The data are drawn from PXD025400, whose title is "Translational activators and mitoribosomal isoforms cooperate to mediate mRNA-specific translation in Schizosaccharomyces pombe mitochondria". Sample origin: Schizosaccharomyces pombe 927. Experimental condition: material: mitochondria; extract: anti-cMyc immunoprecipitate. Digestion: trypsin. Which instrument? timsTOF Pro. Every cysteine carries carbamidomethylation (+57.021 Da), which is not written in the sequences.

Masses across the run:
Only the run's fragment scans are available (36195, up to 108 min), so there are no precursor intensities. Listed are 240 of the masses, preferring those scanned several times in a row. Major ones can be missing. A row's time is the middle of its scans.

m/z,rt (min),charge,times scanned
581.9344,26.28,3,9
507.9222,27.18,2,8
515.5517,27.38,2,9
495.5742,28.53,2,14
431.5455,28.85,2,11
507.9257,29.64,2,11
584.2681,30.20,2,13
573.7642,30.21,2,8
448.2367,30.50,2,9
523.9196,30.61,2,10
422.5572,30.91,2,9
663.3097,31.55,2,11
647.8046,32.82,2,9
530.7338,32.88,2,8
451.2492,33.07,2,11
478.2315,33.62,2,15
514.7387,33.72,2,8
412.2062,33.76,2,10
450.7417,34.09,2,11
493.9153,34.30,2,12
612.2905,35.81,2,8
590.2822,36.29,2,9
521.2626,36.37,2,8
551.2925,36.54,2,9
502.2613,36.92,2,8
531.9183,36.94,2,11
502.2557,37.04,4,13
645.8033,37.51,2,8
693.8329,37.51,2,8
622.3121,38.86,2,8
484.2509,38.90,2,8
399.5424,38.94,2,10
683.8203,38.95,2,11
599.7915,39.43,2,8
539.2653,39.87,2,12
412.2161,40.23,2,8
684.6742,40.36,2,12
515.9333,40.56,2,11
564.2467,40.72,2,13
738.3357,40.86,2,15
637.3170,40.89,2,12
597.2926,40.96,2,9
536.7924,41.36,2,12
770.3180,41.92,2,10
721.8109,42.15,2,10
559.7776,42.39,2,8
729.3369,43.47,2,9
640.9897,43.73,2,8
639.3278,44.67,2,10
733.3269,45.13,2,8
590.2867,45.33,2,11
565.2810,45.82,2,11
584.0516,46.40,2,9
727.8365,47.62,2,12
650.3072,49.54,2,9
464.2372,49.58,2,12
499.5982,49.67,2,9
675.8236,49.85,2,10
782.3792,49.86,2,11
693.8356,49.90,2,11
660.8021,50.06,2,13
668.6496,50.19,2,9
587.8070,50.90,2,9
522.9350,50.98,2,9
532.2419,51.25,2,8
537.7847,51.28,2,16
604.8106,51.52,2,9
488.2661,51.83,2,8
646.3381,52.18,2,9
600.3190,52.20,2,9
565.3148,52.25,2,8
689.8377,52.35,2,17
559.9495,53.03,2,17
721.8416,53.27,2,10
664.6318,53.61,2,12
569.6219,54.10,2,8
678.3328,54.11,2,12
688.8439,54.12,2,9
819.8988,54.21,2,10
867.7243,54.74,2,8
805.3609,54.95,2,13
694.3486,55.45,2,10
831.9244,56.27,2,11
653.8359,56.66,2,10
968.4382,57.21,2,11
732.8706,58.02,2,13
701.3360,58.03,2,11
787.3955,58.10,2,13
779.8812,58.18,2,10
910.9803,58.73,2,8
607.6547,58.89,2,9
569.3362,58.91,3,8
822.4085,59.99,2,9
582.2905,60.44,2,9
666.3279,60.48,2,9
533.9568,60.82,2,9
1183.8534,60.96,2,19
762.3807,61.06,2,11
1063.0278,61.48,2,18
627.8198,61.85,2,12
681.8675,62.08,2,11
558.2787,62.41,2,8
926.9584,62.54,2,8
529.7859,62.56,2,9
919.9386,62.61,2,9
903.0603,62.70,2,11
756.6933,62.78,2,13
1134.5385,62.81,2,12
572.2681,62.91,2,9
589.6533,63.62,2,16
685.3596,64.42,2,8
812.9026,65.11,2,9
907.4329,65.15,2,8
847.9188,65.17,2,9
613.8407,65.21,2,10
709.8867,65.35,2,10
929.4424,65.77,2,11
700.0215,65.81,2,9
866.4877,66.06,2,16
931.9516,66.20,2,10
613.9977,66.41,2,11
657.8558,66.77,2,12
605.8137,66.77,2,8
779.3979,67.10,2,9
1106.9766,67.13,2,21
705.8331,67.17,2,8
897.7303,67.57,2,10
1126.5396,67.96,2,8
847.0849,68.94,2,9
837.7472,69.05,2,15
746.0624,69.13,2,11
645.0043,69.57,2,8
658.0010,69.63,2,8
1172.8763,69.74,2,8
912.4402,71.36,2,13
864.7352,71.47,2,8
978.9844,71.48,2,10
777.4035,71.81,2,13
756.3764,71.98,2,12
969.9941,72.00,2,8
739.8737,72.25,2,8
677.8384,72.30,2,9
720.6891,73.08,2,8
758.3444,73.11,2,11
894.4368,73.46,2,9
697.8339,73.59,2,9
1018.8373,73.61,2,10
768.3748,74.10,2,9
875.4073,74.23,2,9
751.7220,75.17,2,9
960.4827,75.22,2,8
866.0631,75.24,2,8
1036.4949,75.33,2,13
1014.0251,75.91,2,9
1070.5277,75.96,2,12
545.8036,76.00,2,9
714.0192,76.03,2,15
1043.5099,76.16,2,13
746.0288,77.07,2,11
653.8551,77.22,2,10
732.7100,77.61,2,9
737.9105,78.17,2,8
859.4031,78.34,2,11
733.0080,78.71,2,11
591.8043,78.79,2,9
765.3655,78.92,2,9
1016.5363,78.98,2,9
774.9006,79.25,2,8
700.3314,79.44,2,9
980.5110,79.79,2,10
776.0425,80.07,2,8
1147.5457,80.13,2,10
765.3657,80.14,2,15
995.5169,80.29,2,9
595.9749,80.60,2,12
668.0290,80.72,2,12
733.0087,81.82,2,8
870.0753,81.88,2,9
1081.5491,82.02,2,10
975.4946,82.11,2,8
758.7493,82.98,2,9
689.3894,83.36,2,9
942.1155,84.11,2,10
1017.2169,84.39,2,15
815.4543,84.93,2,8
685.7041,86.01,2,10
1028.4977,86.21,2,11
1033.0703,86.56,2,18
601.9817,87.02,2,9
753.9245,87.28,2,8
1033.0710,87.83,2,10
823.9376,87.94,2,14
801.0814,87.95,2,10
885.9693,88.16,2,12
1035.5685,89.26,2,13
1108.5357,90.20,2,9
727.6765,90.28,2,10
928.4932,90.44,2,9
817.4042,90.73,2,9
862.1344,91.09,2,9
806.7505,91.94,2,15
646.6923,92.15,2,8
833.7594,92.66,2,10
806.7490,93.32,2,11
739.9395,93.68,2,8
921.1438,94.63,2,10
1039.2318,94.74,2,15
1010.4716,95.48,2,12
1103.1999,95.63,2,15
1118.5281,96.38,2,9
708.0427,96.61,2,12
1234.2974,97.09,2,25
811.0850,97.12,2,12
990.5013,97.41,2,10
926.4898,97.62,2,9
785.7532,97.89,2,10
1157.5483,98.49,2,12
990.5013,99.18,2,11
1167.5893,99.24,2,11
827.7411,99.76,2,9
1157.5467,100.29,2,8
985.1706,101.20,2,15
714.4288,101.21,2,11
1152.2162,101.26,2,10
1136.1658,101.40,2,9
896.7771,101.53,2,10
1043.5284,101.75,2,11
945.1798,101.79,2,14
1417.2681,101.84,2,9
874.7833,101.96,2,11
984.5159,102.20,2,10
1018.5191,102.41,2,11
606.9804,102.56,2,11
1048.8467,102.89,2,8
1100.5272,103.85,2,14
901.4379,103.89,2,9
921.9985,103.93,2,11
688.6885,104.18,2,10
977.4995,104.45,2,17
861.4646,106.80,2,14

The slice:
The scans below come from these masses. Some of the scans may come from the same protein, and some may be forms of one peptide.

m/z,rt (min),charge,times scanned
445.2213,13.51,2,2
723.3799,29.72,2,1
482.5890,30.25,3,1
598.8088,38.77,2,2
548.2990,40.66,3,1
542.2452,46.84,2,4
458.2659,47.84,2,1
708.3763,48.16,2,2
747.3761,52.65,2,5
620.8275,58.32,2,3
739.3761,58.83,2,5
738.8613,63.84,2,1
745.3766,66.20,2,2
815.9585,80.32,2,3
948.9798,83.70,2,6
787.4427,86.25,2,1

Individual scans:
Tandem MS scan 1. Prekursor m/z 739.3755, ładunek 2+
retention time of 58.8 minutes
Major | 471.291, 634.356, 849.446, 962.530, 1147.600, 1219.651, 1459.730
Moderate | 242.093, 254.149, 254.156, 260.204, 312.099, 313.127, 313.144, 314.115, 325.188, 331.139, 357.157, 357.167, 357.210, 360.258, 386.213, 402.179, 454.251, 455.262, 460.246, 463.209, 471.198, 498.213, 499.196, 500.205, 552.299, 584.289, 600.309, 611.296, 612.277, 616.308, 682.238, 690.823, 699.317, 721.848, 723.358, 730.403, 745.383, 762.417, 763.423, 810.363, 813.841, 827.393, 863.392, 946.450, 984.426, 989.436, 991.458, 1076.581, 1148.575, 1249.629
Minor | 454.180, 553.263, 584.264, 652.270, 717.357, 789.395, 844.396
Identified fragments:
ion	m/z
y4	471.291
y5 +Y	634.356
y6 +Q	762.417
y7 +S	849.446
y8 +I	962.530
y9 +N	1076.581
y10 +A	1147.600
b3 +QMA	331.139
b4 +A	402.179
b8	844.396
y3-NH3	357.210
y6-NH3	745.383
b2-H2O	242.093
b3-H2O	313.127
b3-NH3	314.115
b5-H2O	498.213
b5-NH3	499.196
b6-H2O	611.296
b6-NH3	612.277
b7-NH3	699.317
b9-H2O	989.436
internal-PNL	325.188
Plausible peptides:
1. QMAANISQYPNLK (high)
From: 2-oxoglutarate dehydrogenase, mitochondrial (kgd1, O74378)

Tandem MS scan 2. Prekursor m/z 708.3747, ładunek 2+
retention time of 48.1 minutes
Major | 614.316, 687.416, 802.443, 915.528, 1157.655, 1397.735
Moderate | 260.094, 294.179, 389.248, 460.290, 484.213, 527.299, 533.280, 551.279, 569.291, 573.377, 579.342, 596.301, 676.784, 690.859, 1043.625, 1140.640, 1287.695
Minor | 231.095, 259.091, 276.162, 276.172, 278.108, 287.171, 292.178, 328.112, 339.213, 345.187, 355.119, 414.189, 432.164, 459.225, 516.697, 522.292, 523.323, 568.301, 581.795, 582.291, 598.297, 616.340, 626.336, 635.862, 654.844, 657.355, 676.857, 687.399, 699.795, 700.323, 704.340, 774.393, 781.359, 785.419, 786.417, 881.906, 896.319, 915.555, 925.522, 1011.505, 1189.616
Identified fragments:
ion	m/z
y2 +TR	276.162
y3 +I	389.248
y4 +A	460.290
y5 +I	573.377
y6 +N	687.416
y7 +D	802.443
y8 +I	915.528
y9 +K	1043.625
y10 +N	1157.655
y10++	579.342
b2 +EE	259.091
b5 +NKI	614.316
y7-NH3	785.419
y10-NH3	1140.640
b3-H2O	355.119
b4-NH3	484.213
b5-H2O	596.301
a2	231.095
y7-NH3 iso1	786.417
Plausible peptides:
1. EENKIDNIAITR (high)
From: 2-oxoglutarate dehydrogenase, mitochondrial (kgd1, O74378)

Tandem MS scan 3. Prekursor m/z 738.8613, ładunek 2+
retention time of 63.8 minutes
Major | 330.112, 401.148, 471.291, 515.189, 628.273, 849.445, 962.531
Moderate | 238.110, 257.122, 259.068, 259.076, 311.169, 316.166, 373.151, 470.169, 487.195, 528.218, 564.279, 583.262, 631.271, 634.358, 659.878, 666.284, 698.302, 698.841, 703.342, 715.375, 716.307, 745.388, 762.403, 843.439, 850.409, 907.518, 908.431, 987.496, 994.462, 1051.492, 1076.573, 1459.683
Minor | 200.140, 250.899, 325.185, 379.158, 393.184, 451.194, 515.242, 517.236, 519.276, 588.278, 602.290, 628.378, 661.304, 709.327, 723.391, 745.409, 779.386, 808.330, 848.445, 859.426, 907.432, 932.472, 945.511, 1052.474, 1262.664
Against scan 1, the neutral mass is about 1.03 Da lighter. Recurring here: that scan's y4, y5, y6, y7, y8 and y9. Shifted by that mass: scan 1's b3 to 330.112, b4 to 401.148.
Identified fragments:
ion	m/z
y4	471.291
y5 +Y	634.358
y6 +Q	762.403
y7 +S	849.445
y8 +I	962.531
y9 +N	1076.573
b2 +(-17.03)-QM(+15.99)	259.076
b3 +A	330.112
b4 +A	401.148
b5 +N	515.189
b6 +I	628.273
y6-NH3	745.388
y8-NH3	945.511
b5-CH4SO	451.194
b6-CH4SO	564.279
a4	373.151
a5	487.195
internal-AAN	257.122
internal-PNL	325.185
internal-SQY	379.158
Plausible peptides:
1. (-17.03)-QM(+15.99)AANISQYPNLK (high)
From: 2-oxoglutarate dehydrogenase, mitochondrial (kgd1, O74378)

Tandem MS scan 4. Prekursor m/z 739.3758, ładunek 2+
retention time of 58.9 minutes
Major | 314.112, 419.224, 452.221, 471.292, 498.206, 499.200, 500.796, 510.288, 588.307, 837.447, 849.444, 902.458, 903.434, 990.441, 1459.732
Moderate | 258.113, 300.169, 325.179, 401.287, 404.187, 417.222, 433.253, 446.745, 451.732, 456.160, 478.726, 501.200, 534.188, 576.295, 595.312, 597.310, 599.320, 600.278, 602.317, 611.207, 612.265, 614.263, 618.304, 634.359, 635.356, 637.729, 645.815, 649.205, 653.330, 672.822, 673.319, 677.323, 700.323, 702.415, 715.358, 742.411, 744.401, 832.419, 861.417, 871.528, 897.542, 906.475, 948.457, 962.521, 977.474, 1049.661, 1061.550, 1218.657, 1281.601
Same precursor as scan 1 and at about the same time. The peaks in common include scan 1's y4, y5, y7 and y8.
Identified fragments:
ion	m/z
y4	471.292
y5 +Y	634.359
y7 +SQ	849.444
y8 +I	962.521
y11 +AAN	1218.657
y7-NH3	832.419
b3-NH3	314.112
b5-H2O	498.206
b5-NH3	499.200
b9-NH3	990.441
Plausible peptides:
1. QMAANISQYPNLK (fairly high)
From: 2-oxoglutarate dehydrogenase, mitochondrial (kgd1, O74378)

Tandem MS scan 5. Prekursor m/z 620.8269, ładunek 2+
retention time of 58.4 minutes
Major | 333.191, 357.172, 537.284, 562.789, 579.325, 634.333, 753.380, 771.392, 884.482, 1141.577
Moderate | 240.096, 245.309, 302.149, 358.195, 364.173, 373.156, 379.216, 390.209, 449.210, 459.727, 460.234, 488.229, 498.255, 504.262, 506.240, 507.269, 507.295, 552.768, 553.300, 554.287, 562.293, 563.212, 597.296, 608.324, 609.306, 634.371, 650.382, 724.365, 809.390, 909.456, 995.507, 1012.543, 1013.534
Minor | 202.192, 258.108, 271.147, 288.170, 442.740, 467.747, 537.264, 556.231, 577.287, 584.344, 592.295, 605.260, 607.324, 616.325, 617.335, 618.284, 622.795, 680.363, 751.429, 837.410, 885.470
Identified fragments:
ion	m/z
y2 +WK	333.191
y3 +G	390.209
y4 +F	537.284
y5 +P	634.333
y6 +H	771.392
y7 +L	884.482
y7++	442.740
y8 +Q	1012.543
y9 +E	1141.577
b3 +VEQ	357.172
b5 +LH	607.324
y8-NH3	995.507
y8-NH3++	498.255
y9-H2O++	562.293
y9-NH3++	562.789
a5	579.325
internal-EQ-H2O	240.096
internal-EQ	258.108
internal-PFG	302.149
internal-PFGW	488.229
Plausible peptides:
1. VEQLHPFGWK (high)
From: 2-oxoglutarate dehydrogenase, mitochondrial (kgd1, O74378)

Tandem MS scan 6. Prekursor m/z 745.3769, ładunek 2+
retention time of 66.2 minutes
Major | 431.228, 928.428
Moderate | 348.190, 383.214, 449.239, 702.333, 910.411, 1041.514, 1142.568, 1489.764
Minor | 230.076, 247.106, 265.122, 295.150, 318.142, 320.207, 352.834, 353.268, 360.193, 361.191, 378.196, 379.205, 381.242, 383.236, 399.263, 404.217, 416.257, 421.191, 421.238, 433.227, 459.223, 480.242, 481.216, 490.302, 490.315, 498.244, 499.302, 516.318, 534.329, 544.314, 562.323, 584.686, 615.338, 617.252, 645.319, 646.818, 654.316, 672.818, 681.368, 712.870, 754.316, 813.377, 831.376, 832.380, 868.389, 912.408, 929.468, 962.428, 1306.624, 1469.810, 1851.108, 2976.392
Identified fragments:
ion	m/z
y3 +AHR	383.214
y4 +D	498.244
y5 +F	645.319
y6 +G	702.333
y7 +E	831.376
y8 +P	928.428
y9 +L	1041.514
y10 +T	1142.568
b3 +ALY	348.190
b4 +T	449.239
b5 +L	562.323
y2-NH3	295.150
y4-NH3	481.216
y8-H2O	910.411
b4-H2O	431.228
b5-H2O	544.314
a5	534.329
Plausible peptides:
1. ALYTLPEGFDAHR (high)
From: 2-oxoglutarate dehydrogenase, mitochondrial (kgd1, O74378)

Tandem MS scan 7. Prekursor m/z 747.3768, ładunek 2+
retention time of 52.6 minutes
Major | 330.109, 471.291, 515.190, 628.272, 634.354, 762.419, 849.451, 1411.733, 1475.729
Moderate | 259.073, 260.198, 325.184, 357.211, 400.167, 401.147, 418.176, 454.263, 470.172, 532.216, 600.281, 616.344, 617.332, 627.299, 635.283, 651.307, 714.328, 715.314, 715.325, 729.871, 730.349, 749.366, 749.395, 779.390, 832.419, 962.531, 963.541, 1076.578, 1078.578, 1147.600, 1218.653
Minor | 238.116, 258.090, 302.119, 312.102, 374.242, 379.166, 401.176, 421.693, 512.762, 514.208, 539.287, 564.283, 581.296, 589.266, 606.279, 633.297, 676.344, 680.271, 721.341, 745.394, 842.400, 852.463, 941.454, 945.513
Compared with scan 4, this peptide measures about 16.00 Da heavier. Recurring here: that scan's y4, y5, y7, y8 and y11.
Identified fragments:
ion	m/z
y2 +LK	260.198
y3 +N	374.242
y4 +P	471.291
y5 +Y	634.354
y6 +Q	762.419
y7 +S	849.451
y8 +I	962.531
y9 +N	1076.578
y10 +A	1147.600
y11 +A	1218.653
b4	418.176
b5 +N	532.216
y3-NH3	357.211
y4-NH3	454.263
y5-NH3	617.332
y6-NH3	745.394
y7-NH3	832.419
y8-NH3	945.513
b2-H2O	258.090
b2-NH3	259.073
b3-NH3	330.109
b4-H2O	400.167
b4-NH3	401.147
b5-H2O	514.208
b5-NH3	515.190
b6-H2O	627.299
b6-NH3	628.272
b7-H2O	714.328
b7-NH3	715.314
y8 iso1	963.541
Plausible peptides:
1. QM(+15.99)AANISQYPNLK (high)
From: 2-oxoglutarate dehydrogenase, mitochondrial (kgd1, O74378)

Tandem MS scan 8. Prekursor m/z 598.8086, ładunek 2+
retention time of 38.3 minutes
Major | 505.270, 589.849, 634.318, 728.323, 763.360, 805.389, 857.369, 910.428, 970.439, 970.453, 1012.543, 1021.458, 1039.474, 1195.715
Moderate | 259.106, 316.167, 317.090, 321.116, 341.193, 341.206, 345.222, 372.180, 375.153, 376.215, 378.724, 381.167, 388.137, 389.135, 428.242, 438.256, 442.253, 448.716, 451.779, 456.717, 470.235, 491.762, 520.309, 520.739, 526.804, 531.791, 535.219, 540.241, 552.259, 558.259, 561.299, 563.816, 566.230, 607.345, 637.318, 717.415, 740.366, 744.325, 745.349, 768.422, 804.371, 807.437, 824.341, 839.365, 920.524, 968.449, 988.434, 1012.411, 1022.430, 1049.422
Identified fragments:
ion	m/z
y3 +HGK	341.193
y4 +E	470.235
y6 +EE	728.323
y7 +E	857.369
y8 +L	970.453
y7-H2O	839.365
Plausible peptides:
1. LILEEEEHGK (high)
From: 2-oxoglutarate dehydrogenase, mitochondrial (kgd1, O74378)

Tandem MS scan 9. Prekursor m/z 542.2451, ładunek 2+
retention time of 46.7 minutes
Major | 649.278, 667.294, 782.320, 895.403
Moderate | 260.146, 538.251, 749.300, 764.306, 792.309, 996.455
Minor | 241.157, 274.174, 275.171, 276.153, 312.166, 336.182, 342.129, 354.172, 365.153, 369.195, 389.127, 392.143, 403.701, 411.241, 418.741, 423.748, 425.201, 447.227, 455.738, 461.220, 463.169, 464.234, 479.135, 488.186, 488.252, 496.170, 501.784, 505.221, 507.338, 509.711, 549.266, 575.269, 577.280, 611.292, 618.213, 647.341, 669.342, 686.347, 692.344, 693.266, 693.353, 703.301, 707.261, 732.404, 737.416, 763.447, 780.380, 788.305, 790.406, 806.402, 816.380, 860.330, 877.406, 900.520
Identified fragments:
ion	m/z
y2 +EK	276.153
y4 +FD	538.251
y5 +E	667.294
y6 +D	782.320
y7 +I	895.403
y8 +T	996.455
y5-H2O	649.278
y6-H2O	764.306
a3	274.174
internal-DEF	392.143
Plausible peptides:
1. STIDEFDEK (high)
From: 2-oxoglutarate dehydrogenase, mitochondrial (kgd1, O74378)

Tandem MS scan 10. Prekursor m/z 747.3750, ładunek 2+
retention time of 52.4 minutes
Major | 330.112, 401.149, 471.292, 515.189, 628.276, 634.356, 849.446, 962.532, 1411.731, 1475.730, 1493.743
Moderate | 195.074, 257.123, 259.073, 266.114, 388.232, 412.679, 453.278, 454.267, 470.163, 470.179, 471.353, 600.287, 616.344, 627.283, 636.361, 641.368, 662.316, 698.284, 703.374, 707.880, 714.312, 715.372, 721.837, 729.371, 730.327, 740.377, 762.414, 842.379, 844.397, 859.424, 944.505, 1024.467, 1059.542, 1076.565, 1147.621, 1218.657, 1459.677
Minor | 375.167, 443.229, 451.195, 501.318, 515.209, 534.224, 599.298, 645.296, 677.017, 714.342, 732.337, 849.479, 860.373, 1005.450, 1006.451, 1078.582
Same precursor as scan 7 and at about the same time. Shared peaks include that scan's y4, y5, y6, y7, y8, y9, y10 and y11.
Identified fragments:
ion	m/z
y4	471.292
y5 +Y	634.356
y6 +Q	762.414
y7 +S	849.446
y8 +I	962.532
y9 +N	1076.565
y10 +A	1147.621
y11 +A	1218.657
b6	645.296
b7 +S	732.337
y4-H2O	453.278
y4-NH3	454.267
y8-H2O	944.505
y9-NH3	1059.542
b2-NH3	259.073
b3-NH3	330.112
b4-NH3	401.149
b5-NH3	515.189
b6-H2O	627.283
b6-NH3	628.276
b7-H2O	714.312
b8-H2O	842.379
b9-H2O	1005.450
prec-CH4SO++	715.372
prec	1493.743
internal-AAN	257.123
internal-YPN	375.167
b9-H2O iso1	1006.451
Plausible peptides:
1. QM(+15.99)AANISQYPNLK (high)
From: 2-oxoglutarate dehydrogenase, mitochondrial (kgd1, O74378)

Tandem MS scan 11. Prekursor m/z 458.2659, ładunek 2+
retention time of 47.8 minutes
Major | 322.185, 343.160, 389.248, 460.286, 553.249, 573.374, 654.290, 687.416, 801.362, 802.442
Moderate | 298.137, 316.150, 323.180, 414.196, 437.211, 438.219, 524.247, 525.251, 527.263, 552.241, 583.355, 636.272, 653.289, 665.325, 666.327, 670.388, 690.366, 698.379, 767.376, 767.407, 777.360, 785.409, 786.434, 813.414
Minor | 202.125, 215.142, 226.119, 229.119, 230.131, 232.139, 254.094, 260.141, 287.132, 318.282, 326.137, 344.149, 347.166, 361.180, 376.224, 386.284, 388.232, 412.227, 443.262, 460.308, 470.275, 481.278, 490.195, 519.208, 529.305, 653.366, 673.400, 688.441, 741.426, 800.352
Against scan 2, this peptide measures about 500.22 Da lighter. Recurring here: scan 2's y3, y4, y5, y6 and y7.
Identified fragments:
ion	m/z
y3 +ITR	389.248
y4 +A	460.286
y5 +I	573.374
y6 +N	687.416
y7 +D	802.442
b2 +ID	229.119
b3 +N	343.160
b7	741.426
y4-NH3	443.262
y6-NH3	670.388
y7-NH3	785.409
b3-NH3	326.137
internal-DNIA	414.196
Plausible peptides:
1. IDNIAITR (high)
From: 2-oxoglutarate dehydrogenase, mitochondrial (kgd1, O74378)

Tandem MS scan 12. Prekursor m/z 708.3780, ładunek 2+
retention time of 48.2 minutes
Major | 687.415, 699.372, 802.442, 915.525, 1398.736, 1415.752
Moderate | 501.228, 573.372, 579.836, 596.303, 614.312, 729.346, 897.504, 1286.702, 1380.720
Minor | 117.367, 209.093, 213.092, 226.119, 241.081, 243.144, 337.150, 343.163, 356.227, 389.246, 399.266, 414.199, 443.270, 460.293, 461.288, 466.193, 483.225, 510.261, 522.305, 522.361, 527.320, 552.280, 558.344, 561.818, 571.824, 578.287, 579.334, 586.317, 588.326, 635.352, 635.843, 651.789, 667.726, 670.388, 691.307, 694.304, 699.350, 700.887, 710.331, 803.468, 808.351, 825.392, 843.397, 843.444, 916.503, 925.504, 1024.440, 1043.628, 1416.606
The same precursor as scan 2 and at about the same time. The peaks in common include that scan's y3, y4, y5, y6, y7, y8, y9 and y10++.
Identified fragments:
ion	m/z
y3 +ITR	389.246
y4 +A	460.293
y5 +I	573.372
y6 +N	687.415
y7 +D	802.442
y8 +I	915.525
y9 +K	1043.628
y9++	522.305
y10++ +N	579.334
y11 +E	1286.702
b4	501.228
b5 +I	614.312
b6 +D	729.346
b7 +N	843.397
y4-NH3	443.270
y6-NH3	670.388
y8-H2O	897.504
y11-NH3++	635.352
b2-H2O	241.081
b4-H2O	483.225
b5-H2O	596.303
a5	586.317
prec-H2O++	699.372
prec	1415.752
internal-NK	243.144
internal-IDN	343.163
internal-NKI	356.227
internal-DNIA	414.199
Plausible peptides:
1. EENKIDNIAITR (high)
From: 2-oxoglutarate dehydrogenase, mitochondrial (kgd1, O74378)

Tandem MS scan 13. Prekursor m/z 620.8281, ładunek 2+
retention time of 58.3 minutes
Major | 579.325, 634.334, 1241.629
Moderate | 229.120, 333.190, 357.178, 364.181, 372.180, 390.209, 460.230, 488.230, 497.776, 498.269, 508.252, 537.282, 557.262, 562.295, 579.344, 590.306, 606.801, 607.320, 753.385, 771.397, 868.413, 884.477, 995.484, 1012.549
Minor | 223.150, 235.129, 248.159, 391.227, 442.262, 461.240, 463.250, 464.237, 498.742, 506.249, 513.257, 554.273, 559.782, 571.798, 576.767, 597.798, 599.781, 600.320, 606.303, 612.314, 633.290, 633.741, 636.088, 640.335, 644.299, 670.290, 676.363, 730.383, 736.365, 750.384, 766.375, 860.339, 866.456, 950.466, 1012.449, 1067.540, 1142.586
Same precursor as scan 5 and at about the same time. Shared peaks include that scan's b5, y2, y3, y4, y5, y6, y7 and y8.
Identified fragments:
ion	m/z
y2 +WK	333.190
y3 +G	390.209
y4 +F	537.282
y5 +P	634.334
y6 +H	771.397
y7 +L	884.477
y8 +Q	1012.549
b2 +VE	229.120
b3 +Q	357.178
b5 +LH	607.320
y9-H2O++	562.295
a5	579.325
prec-NH3++	612.314
internal-PFGW	488.230
internal-EQLH	508.252
Plausible peptides:
1. VEQLHPFGWK (high)
From: 2-oxoglutarate dehydrogenase, mitochondrial (kgd1, O74378)

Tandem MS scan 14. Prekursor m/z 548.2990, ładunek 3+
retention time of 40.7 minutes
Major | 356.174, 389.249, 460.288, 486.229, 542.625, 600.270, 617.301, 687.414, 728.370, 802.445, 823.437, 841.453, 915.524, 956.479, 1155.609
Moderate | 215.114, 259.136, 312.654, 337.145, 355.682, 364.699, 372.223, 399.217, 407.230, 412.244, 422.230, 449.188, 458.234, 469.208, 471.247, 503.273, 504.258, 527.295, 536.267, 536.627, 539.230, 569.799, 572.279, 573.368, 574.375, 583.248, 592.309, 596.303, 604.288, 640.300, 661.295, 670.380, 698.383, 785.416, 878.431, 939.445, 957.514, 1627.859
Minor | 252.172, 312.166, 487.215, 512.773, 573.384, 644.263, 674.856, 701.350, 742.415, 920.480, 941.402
Against scan 12, this peptide measures about 227.13 Da heavier. The peaks in common include scan 12's y3, y4, y5, y6, y7 and y8. Shifted by that mass: that scan's b4 to 728.370 (b6 here), b5 to 841.453 (b7 here), b6 to 956.479 (b8 here).
Identified fragments:
ion	m/z
y3 +ITR	389.249
y4 +A	460.288
y5 +I	573.368
y6 +N	687.414
y7 +D	802.445
y8 +I	915.524
b4	486.229
b5 +N	600.270
b6 +K	728.370
b7 +I	841.453
b8 +D	956.479
b10++ +NI	592.309
y2-NH3	259.136
y3-NH3	372.223
y6-NH3	670.380
y7-NH3	785.416
b4-NH3	469.208
b5-NH3	583.248
b6-H2O++	355.682
b6-NH3++	356.174
b7-H2O	823.437
b8-NH3	939.445
a4	458.234
a5	572.279
prec-NH3+++	542.625
Plausible peptides:
1. AREENKIDNIAITR (high)
From: 2-oxoglutarate dehydrogenase, mitochondrial (kgd1, O74378)

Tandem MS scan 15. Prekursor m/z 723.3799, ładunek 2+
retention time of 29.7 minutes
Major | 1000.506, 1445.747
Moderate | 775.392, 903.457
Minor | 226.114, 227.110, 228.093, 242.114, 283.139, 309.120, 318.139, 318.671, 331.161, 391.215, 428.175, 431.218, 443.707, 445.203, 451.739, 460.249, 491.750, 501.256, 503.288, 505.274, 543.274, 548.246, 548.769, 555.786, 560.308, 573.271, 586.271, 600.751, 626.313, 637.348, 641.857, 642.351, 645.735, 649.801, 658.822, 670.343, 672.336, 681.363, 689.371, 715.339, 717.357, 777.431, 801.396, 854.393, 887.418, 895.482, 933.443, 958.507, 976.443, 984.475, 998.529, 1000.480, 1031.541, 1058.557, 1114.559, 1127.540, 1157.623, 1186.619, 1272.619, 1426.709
Identified fragments:
ion	m/z
y5	460.249
y11	998.529
y14++ +AGR	641.857
b12-H2O++	555.786
prec	1445.747
Plausible peptides:
1. YAGRPPSASVAAGNK (low)
From: 2-oxoglutarate dehydrogenase, mitochondrial (kgd1, O74378), if the peptide is right

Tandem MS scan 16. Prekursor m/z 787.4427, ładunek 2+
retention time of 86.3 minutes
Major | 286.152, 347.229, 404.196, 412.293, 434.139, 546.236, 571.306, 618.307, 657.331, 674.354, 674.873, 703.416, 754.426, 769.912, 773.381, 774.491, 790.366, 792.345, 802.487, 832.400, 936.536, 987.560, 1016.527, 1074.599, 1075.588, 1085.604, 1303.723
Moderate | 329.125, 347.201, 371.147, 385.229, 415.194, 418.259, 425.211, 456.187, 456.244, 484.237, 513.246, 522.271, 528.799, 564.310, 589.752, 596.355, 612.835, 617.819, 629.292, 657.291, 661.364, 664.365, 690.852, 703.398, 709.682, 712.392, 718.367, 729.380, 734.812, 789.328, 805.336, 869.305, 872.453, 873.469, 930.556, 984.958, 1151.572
Identified fragments:
ion	m/z
y3 +LSK	347.229
y4 +A	418.259
y6 +WV	703.416
y7 +V	802.487
y8 +Q	930.556
y9 +G	987.560
y10 +S	1074.599
y11++ +C	617.819
y12++ +I	674.354
y10-H2O++	528.799
Plausible peptides:
1. LIICSGQVWVALSK (high)
From: 2-oxoglutarate dehydrogenase, mitochondrial (kgd1, O74378)

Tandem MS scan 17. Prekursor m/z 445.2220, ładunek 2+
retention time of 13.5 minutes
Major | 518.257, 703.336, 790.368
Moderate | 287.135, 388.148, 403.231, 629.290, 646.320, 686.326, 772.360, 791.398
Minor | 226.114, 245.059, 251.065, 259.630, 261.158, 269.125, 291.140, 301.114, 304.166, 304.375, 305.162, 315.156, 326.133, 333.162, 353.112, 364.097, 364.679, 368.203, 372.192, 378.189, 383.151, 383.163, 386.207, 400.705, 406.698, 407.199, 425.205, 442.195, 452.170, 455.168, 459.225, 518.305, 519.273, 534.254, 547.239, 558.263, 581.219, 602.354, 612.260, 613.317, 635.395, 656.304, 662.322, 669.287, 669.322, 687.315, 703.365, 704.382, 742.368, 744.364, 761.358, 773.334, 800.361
Identified fragments:
ion	m/z
y2 +ER	304.166
y3 +V	403.231
y4 +D	518.257
y4++	259.630
y5 +Q	646.320
y6 +G	703.336
y7 +S	790.368
b4	372.192
y2-NH3	287.135
y3-NH3	386.207
y5-NH3	629.290
y7-H2O	772.360
y7-NH3	773.334
b3-H2O	226.114
internal-GQD	301.114
internal-SGQD	388.148
Plausible peptides:
1. VSGQDVER (high)
From: 2-oxoglutarate dehydrogenase, mitochondrial (kgd1, O74378)

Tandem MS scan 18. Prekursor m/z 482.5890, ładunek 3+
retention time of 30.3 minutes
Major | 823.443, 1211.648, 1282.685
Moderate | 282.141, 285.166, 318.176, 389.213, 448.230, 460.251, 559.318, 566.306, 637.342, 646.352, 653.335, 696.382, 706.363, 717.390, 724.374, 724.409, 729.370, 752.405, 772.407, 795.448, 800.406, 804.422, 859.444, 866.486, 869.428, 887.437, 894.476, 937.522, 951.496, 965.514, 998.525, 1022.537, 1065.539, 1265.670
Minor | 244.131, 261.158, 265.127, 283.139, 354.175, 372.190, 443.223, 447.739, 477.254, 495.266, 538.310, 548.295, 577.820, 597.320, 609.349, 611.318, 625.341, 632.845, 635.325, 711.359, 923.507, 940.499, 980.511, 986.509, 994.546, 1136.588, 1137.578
Identified fragments:
ion	m/z
y2 +NK	261.158
y3 +G	318.176
y4 +A	389.213
y5 +A	460.251
y6 +V	559.318
y7 +S	646.352
y8 +A	717.390
y9 +S	804.422
y11 +PP	998.525
y12++ +R	577.820
y13 +G	1211.648
y14 +A	1282.685
b4	448.230
b7 +PPS	729.370
b8 +A	800.406
b9 +S	887.437
b10 +V	986.509
y2-NH3	244.131
y4-NH3	372.190
y5-NH3	443.223
y11-H2O	980.511
y13-H2O++	597.320
y14-NH3	1265.670
y14-H2O++	632.845
b7-H2O	711.359
b9-H2O	869.428
a8	772.407
a9	859.444
internal-AGR	285.166
Plausible peptides:
1. YAGRPPSASVAAGNK (high)
From: 2-oxoglutarate dehydrogenase, mitochondrial (kgd1, O74378)

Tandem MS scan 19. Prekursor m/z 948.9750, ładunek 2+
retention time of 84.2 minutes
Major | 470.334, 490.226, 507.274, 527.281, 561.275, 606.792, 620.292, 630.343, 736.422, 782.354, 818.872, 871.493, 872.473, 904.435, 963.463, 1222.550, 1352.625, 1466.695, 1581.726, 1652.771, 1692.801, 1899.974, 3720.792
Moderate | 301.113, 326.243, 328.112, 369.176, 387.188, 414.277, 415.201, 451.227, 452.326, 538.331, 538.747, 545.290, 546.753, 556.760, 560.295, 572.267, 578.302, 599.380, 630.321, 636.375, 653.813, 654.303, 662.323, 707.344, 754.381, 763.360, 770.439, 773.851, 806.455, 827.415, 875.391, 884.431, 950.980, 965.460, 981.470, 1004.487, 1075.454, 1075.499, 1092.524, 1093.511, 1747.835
Identified fragments:
ion	m/z
y5	545.290
b4	507.274
b5 +A	578.302
b6 +E	707.344
b9 +QEQ	1092.524
b9++	546.753
b10++ +F	620.292
b12 +LN	1466.695
b13 +D	1581.726
b14 +A	1652.771
y5-H2O	527.281
b5-H2O	560.295
b5-NH3	561.275
b10-NH3	1222.550
b13-H2O++	782.354
b15-H2O	1747.835
internal-NDA	301.113
internal-HLAE	451.227
internal-FLND	490.226
Plausible peptides:
1. QQHLAEQEQFLNDALL (high)
From: 2-oxoglutarate dehydrogenase, mitochondrial (kgd1, O74378)

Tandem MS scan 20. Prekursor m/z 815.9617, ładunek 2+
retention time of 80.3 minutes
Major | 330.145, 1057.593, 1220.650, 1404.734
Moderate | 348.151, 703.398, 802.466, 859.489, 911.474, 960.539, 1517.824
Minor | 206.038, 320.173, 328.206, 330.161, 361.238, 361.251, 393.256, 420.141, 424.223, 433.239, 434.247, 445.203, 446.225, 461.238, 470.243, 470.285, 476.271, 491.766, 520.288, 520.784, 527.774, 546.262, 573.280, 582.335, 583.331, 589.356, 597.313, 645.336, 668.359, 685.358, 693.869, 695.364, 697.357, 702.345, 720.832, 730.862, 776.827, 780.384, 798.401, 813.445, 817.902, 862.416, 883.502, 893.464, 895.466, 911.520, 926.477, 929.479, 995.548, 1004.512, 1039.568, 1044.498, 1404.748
Identified fragments:
ion	m/z
y4	476.271
y5 +I	589.356
y6 +N	703.398
y7 +V	802.466
y8 +G	859.489
y9 +T	960.539
y10 +P	1057.593
y11 +Y	1220.650
y13 +PS	1404.734
y14 +L	1517.824
y10-H2O	1039.568
y10-H2O++	520.288
y10-NH3++	520.784
y12-H2O++	645.336
y13-H2O++	693.869
internal-LPSY	461.238
Plausible peptides:
1. ILPSYPTGVNIDTLK (high)
From: 2-oxoglutarate dehydrogenase, mitochondrial (kgd1, O74378)

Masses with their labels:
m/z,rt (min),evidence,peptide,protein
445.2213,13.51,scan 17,VSGQDVER,kgd1
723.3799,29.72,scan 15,YAGRPPSASVAAGNK (uncertain),"kgd1, if the peptide is right"
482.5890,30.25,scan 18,YAGRPPSASVAAGNK,kgd1
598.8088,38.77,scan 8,LILEEEEHGK,kgd1
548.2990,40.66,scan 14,AREENKIDNIAITR,kgd1
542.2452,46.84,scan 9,STIDEFDEK,kgd1
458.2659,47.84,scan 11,IDNIAITR,kgd1
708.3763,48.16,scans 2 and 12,EENKIDNIAITR,kgd1
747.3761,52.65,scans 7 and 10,QM(+15.99)AANISQYPNLK,kgd1
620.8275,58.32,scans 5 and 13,VEQLHPFGWK,kgd1
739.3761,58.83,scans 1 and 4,QMAANISQYPNLK,kgd1
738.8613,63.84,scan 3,(-17.03)-QM(+15.99)AANISQYPNLK,kgd1
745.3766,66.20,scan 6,ALYTLPEGFDAHR,kgd1
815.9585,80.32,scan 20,ILPSYPTGVNIDTLK,kgd1
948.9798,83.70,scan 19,QQHLAEQEQFLNDALL,kgd1
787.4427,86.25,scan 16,LIICSGQVWVALSK,kgd1

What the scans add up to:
- Scans 1, 2, 3, 4, 5, 6, 7, 8, 9, 10, 11, 12, 13, 14, 16, 17, 18, 19 and 20: 13 peptides of 2-oxoglutarate dehydrogenase, mitochondrial (kgd1, O74378). These scans cover residues 594-608, 613-625, 666-673, 859-867, 872-881, 892-942 and 979-1009 of its 1009 residues. Scan 15 may belong here too.